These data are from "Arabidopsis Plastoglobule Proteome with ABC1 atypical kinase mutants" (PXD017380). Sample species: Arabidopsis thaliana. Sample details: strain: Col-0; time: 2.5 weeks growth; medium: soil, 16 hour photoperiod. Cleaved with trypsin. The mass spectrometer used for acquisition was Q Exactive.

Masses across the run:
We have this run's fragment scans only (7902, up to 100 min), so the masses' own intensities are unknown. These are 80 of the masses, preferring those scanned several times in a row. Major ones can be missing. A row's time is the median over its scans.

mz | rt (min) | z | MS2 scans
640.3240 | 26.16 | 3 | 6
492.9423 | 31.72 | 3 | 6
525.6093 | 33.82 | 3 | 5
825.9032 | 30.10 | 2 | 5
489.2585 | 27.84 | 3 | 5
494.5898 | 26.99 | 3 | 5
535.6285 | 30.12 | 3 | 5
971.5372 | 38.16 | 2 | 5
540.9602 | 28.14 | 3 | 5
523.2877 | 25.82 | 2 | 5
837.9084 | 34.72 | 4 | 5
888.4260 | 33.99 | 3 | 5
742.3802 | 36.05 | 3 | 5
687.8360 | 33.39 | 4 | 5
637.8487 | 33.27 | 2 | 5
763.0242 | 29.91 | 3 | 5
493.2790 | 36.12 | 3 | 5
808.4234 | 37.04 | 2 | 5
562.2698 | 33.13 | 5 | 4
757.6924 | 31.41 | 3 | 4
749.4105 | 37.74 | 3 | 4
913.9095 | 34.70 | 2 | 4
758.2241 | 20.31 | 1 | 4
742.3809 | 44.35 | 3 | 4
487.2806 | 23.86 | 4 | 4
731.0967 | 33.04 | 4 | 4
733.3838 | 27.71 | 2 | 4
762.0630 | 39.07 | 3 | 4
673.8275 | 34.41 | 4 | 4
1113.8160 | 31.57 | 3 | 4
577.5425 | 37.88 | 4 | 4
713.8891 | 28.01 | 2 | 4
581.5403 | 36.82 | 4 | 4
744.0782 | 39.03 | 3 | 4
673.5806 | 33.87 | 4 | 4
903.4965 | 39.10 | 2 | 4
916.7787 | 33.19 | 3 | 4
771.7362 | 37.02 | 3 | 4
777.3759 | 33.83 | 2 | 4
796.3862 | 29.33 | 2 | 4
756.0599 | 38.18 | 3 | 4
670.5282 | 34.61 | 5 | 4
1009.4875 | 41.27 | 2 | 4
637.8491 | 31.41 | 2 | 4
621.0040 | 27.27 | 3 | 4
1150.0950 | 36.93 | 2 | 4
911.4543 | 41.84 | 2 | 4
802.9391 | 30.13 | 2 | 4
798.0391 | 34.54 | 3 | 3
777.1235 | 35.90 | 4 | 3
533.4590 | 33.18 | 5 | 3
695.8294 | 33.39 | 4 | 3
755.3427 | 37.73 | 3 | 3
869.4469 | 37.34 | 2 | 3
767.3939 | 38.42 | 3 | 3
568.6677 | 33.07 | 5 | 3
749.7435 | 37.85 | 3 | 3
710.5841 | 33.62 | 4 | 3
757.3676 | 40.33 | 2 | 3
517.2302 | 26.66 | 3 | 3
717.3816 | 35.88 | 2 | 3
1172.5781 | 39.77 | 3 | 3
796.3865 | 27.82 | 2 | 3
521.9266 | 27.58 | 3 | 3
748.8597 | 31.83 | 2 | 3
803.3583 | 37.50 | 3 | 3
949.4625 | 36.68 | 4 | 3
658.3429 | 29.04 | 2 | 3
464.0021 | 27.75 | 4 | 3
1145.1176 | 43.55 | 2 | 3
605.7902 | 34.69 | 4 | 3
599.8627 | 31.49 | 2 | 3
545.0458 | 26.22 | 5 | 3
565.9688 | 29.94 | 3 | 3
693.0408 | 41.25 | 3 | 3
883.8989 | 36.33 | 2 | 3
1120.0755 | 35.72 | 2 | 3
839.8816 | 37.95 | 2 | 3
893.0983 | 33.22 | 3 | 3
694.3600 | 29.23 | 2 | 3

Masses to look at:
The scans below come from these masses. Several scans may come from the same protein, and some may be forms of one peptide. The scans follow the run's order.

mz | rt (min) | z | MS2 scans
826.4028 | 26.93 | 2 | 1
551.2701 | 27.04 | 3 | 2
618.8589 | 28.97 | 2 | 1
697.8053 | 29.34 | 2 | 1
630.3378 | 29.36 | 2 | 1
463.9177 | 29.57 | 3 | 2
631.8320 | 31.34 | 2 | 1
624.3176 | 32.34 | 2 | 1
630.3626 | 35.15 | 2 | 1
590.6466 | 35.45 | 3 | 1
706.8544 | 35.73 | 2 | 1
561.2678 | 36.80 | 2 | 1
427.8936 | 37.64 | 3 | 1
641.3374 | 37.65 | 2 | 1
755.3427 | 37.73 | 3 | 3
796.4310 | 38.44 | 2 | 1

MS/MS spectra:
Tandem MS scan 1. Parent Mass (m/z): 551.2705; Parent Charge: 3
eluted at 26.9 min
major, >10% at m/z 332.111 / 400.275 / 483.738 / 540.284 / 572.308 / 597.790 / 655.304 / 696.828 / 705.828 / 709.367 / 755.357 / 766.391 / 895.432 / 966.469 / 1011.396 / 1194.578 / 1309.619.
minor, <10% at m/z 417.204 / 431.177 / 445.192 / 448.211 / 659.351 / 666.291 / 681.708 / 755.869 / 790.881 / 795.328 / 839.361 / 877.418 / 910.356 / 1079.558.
Best match: AAVTDDIAEGHGDVGPK - confident, 99%
Assignments: y6 at 572.31, y7 at 709.37, y8 at 766.39, y9 at 895.43, y9(2+) at 448.21, y10 at 966.47, y10(2+) at 483.74, y11 at 1079.56, y11(2+) at 540.28, y12 at 1194.58, y12(2+) at 597.79, y13 at 1309.62, y13(2+) at 655.30, y14(2+) at 705.83, y15(2+) at 755.36, y16(2+) at 790.88, y9-18 at 877.42, y14-18(2+) at 696.83, internal TDD at 332.11, internal VTDD at 431.18, internal TDDI at 445.19

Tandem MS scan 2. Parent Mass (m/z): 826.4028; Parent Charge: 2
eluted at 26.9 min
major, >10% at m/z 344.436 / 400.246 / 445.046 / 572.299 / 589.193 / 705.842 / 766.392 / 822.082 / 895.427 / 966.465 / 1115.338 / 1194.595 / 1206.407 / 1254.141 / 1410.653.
The same neutral mass as scan 1, in a different charge state and at about the same time. Shared peaks include that scan's y6, y8, y9, y10, y12 and y14(2+).
Best match: AAVTDDIAEGHGDVGPK - fairly confident, 90%
Assignments: y6 at 572.30, y8 at 766.39, y9 at 895.43, y10 at 966.47, y12 at 1194.60, y14 at 1410.65, y14(2+) at 705.84

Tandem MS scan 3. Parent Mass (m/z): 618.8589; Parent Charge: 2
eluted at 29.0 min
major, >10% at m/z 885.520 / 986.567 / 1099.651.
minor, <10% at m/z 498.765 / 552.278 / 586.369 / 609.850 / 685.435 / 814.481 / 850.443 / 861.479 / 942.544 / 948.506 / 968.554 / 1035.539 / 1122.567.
Best match: HITAEVGAAVLR - confident, 99%
Assignments: y6 at 586.37, y7 at 685.44, y8 at 814.48, y9 at 885.52, y10 at 986.57, y11 at 1099.65, b5 at 552.28, b9 at 850.44, y10-18 at 968.55, parent-18(2+) at 609.85

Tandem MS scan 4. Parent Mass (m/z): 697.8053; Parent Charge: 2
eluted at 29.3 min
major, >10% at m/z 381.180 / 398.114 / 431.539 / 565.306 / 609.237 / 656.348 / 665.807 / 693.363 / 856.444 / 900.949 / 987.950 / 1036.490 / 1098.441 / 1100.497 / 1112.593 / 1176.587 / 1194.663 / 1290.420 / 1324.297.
Best match: FM[+15.9949]DEYQAIM[+15.9949]SK - fairly confident, 90%
Assignments: y3 at 381.18, y5 at 565.31, y6 at 693.36, y9 at 1100.50, y9-64 at 1036.49, parent-64(2+) at 665.81

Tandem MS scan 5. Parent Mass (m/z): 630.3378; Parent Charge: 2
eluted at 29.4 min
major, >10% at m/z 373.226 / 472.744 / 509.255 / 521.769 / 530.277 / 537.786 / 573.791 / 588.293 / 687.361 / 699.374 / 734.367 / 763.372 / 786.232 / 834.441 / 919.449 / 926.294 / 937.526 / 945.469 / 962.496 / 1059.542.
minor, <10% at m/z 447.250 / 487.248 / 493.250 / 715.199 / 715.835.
Best match: ISPQFVTNPEK - confident, 99%
Assignments: y4 at 487.25, y5 at 588.29, y6 at 687.36, y7 at 834.44, y8 at 962.50, y9 at 1059.54, y9(2+) at 530.28, y10(2+) at 573.79, y8-17 at 945.47, y8-18(2+) at 472.74, y9-17(2+) at 521.77

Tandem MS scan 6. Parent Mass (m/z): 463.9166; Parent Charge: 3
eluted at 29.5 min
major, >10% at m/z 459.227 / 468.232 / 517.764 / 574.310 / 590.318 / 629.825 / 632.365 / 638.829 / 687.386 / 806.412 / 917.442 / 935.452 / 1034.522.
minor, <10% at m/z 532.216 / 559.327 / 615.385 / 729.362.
Best match: LEIVEC[+71.0371]DLEKK - fairly confident, 90%
Assignments: y5 at 632.37, y6 at 806.41, y7 at 935.45, y7(2+) at 468.23, y8 at 1034.52, y8(2+) at 517.76, y9(2+) at 574.31, y10(2+) at 638.83, y7-18 at 917.44, y7-18(2+) at 459.23, y10-18(2+) at 629.83

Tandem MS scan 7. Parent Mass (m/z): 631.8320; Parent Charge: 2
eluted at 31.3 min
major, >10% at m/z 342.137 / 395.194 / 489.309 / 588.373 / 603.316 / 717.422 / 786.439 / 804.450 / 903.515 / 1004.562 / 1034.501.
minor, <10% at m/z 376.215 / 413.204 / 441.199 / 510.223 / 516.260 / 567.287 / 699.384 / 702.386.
Best match: EETVSEVLQTK - confident, 99%
Assignments: y3 at 376.22, y4 at 489.31, y5 at 588.37, y6 at 717.42, y7 at 804.45, y8 at 903.52, y9 at 1004.56, y7-18 at 786.44, b4-18 at 441.20

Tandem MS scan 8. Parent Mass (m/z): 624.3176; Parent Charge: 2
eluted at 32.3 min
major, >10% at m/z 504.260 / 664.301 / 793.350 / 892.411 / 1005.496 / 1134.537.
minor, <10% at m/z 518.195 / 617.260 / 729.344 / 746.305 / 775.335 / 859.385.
Relative to scan 6, the neutral mass is about 142.11 Da lighter. Shifted by that mass: scan 6's y6 to 664.30 (y5 here), y7 to 793.35 (y6 here), y8 to 892.41 (y7 here).
Best match: LEIVEC[+57.0215]DLEK - confident, 99%
Assignments: y4 at 504.26, y5 at 664.30, y6 at 793.35, y7 at 892.41, y8 at 1005.50, y9 at 1134.54, b7 at 859.39, y6-18 at 775.34, internal EC[+57.0215]DL at 518.20

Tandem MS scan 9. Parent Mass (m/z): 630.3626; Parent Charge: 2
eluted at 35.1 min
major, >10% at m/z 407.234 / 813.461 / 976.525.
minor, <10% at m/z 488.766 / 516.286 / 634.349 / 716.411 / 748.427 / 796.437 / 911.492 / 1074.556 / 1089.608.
Best match: GILYPSINNIR - confident, 99%
Assignments: y4 at 516.29, y6 at 716.41, y7 at 813.46, y7(2+) at 407.23, y8 at 976.53, y8(2+) at 488.77, y9 at 1089.61, y7-17 at 796.44

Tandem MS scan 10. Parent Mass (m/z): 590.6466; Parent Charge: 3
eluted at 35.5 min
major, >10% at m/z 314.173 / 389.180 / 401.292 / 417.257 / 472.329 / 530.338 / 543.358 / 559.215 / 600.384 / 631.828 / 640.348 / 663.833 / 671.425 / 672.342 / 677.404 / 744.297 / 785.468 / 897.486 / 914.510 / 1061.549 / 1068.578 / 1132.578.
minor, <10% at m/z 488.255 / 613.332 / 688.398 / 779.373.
Best match: AIELPNAM[+15.9949]ENAGAALIR - confident, 99%
Assignments: y3 at 401.29, y4 at 472.33, y5 at 543.36, y6 at 600.38, y7 at 671.43, y8 at 785.47, y9 at 914.51, y10 at 1061.55, y11 at 1132.58, y13(2+) at 672.34, b3 at 314.17, y9-17 at 897.49, y13-64(2+) at 640.35, y13-17(2+) at 663.83

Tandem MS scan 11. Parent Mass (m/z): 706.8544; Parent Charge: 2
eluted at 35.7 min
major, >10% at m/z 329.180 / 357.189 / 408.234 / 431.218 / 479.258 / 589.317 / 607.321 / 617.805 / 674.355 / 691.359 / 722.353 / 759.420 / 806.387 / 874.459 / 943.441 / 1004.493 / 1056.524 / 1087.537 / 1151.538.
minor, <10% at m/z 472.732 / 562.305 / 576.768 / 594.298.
Best match: GADILHDPWFNK - confident, 99%
Assignments: y4 at 594.30, y5 at 691.36, y6 at 806.39, y7 at 943.44, y8 at 1056.52, b6 at 607.32, b7 at 722.35, b10(2+) at 576.77, b6-18 at 589.32, internal DILH at 479.26

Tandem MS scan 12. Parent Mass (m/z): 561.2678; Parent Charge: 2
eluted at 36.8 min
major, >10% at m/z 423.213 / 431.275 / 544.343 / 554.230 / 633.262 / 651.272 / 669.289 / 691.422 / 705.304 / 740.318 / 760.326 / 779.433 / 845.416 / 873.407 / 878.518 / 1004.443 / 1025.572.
Best match: APAAAAPEGLMV with an aluminium ion in place of three protons (+23.958 Da); the site is not settled - tentative, 40%
Assignments: y6 at 669.29, y7 at 740.32, b9 at 760.33, b10 at 873.41, b11 at 1004.44, y5-18 at 554.23, y6-18 at 651.27, a10 at 845.42

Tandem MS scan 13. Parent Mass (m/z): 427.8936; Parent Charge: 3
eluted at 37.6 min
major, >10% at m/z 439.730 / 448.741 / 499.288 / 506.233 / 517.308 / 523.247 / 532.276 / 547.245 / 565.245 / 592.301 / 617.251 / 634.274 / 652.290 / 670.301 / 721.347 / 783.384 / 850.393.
Best match: TVQGLIEELQK with an aluminium ion in place of three protons (+23.958 Da); the site is not settled - tentative, 40%
Assignments: y5 at 670.30, y6 at 783.38, y7(2+) at 448.74, b5 at 499.29, y5-18 at 652.29, y7-18(2+) at 439.73, y9-18(2+) at 532.28

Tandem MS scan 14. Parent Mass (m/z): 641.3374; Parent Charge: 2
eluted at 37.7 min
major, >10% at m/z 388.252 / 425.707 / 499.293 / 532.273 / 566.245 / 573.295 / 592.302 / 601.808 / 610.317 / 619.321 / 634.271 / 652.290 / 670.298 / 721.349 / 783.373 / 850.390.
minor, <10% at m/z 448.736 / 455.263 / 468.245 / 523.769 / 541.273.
Best match: TVQGLIEELQK plus an aluminium ion in place of three protons (+23.958 Da), site not determined - fairly confident, 90%
Assignments: y3 at 388.25, y5 at 670.30, y6 at 783.37, y7(2+) at 448.74, y9(2+) at 541.27, b5 at 499.29, y5-18 at 652.29, y8-18(2+) at 468.25, y9-18(2+) at 532.27

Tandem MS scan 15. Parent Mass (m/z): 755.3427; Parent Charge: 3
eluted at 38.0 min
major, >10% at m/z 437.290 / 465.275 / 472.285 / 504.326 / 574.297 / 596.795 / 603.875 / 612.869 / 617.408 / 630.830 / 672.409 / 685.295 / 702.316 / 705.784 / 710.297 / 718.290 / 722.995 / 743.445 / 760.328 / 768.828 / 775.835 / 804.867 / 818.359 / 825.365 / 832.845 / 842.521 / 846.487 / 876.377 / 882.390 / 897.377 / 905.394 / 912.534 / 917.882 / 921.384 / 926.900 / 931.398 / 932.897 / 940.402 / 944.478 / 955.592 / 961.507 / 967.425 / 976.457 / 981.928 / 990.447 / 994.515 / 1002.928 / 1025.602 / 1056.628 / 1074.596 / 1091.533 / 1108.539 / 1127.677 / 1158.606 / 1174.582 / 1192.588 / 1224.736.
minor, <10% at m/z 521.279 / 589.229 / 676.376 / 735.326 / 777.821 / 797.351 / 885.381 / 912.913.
Best match: no confident match

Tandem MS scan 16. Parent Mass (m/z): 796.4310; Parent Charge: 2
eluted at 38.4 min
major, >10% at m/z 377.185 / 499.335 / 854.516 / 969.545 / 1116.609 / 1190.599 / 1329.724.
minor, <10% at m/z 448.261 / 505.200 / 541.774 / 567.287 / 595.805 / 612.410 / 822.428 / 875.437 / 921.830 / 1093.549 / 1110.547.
Best match: VYNVFDNQLPAALK - confident, 99%
Assignments: y5 at 499.34, y6 at 612.41, y8 at 854.52, y9 at 969.55, y10 at 1116.61, y12 at 1329.72, b3 at 377.19, b9 at 1093.55, b10 at 1190.60

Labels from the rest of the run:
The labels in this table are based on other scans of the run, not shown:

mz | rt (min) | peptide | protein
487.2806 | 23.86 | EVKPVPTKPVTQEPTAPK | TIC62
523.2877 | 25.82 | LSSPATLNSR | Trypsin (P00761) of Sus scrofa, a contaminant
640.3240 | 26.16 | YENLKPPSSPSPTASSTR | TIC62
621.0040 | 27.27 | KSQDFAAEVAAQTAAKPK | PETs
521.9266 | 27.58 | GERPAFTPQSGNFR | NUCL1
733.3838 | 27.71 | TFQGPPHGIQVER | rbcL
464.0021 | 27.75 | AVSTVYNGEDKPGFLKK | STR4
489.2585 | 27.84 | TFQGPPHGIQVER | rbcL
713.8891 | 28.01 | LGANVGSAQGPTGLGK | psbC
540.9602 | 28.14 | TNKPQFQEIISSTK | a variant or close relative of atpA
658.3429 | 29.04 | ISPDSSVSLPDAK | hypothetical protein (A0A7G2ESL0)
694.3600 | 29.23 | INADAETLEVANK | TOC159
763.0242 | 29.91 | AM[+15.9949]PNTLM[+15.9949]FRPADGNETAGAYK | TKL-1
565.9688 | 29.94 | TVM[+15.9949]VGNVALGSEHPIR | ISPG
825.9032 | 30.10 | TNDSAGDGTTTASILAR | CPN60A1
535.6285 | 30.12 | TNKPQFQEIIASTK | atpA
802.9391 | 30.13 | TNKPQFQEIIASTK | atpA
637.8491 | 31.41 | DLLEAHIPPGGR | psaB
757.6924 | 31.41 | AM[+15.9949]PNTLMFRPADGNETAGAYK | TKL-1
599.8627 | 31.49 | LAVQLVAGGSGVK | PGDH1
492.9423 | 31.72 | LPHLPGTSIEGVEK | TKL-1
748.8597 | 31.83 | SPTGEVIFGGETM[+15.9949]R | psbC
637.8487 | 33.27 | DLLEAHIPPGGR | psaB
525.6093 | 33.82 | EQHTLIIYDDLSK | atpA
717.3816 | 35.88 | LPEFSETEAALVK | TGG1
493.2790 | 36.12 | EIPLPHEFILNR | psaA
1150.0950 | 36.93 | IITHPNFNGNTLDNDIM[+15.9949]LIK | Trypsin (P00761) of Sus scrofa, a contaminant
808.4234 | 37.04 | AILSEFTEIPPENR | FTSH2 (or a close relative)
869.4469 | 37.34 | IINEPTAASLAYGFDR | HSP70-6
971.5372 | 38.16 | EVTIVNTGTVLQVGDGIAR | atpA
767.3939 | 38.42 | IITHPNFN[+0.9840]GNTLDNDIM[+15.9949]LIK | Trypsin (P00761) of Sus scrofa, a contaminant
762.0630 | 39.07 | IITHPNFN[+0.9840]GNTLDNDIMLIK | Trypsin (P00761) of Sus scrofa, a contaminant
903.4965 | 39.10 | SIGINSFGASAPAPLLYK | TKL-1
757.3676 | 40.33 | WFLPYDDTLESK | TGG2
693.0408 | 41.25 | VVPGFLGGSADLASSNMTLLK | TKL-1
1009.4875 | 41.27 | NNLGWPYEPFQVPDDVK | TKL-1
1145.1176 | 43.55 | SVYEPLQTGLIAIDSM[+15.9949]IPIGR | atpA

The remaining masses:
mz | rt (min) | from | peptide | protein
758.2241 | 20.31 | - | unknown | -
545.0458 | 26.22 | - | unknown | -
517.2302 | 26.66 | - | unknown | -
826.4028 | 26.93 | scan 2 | AAVTDDIAEGHGDVGPK | NAD-ME2
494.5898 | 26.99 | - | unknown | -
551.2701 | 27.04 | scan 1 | AAVTDDIAEGHGDVGPK | NAD-ME2
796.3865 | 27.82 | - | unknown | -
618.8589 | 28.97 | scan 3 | HITAEVGAAVLR | NAD-ME2
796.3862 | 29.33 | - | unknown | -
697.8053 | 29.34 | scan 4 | FM[+15.9949]DEYQAIM[+15.9949]SK | Selenoprotein O (A0A178U9F5)
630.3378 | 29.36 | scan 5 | ISPQFVTNPEK | CPN60A1
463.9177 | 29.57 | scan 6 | LEIVEC[+71.0371]DLEKK | TIC62
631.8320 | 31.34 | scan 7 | EETVSEVLQTK | AAA+ ATPase domain-containing protein (A0A178W8K7)
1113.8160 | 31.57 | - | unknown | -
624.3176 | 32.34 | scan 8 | LEIVEC[+57.0215]DLEK | TIC62
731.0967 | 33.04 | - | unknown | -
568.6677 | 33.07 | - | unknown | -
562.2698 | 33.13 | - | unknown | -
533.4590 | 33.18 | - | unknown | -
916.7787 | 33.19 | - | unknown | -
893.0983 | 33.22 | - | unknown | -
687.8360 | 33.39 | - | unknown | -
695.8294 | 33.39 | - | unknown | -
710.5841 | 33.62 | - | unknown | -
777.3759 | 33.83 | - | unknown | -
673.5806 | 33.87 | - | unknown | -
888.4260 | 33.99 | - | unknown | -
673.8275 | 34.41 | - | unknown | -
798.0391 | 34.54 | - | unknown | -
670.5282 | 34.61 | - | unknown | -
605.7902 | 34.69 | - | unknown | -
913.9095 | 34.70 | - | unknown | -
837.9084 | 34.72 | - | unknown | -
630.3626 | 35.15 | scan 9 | GILYPSINNIR | NAD-ME2
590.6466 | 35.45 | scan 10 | AIELPNAM[+15.9949]ENAGAALIR | CPN60A1
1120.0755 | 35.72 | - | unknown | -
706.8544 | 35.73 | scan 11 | GADILHDPWFNK | NAD-ME2
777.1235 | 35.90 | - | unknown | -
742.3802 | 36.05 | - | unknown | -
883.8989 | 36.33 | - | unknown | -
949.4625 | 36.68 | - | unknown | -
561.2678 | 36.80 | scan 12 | APAAAAPEGLMV + an aluminium ion in place of three protons (+23.958 Da) (site open) (only a guess) | CPN60A1, if the peptide is right
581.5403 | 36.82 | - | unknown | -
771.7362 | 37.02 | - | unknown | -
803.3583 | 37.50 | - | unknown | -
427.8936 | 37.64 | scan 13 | TVQGLIEELQK and an aluminium ion in place of three protons (+23.958 Da), position not fixed by the fragments (only a guess) | CPN60A1, if the peptide is right
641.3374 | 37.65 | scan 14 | TVQGLIEELQK plus an aluminium ion in place of three protons (+23.958 Da), site not determined | CPN60A1
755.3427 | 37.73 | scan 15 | unknown | -
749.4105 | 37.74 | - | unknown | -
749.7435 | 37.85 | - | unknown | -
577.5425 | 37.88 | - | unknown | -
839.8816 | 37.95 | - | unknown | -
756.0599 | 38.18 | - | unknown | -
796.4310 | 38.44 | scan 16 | VYNVFDNQLPAALK | DRP1A
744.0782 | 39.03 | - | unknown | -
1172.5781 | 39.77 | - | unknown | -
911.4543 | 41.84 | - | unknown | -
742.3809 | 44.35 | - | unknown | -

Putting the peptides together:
- Scans 1, 2, 3, 9 and 11: 4 peptides of NAD-dependent malic enzyme 2, mitochondrial (NAD-ME2, Q8L7K9). These scans cover residues 39-50 and 538-577 of its 607 residues.
- Scans 5, 10 and 14: 3 peptides of Chaperonin 60 subunit alpha 1, chloroplastic (CPN60A1, P21238). These scans cover residues 103-119, 167-177 and 244-254 of its 586 residues. Scans 12 and 13 may belong here too.
- Scans 6 and 8: 2 peptides of Protein TIC 62, chloroplastic (TIC62, Q8H0U5). These scans cover residues 143-153 of its 641 residues.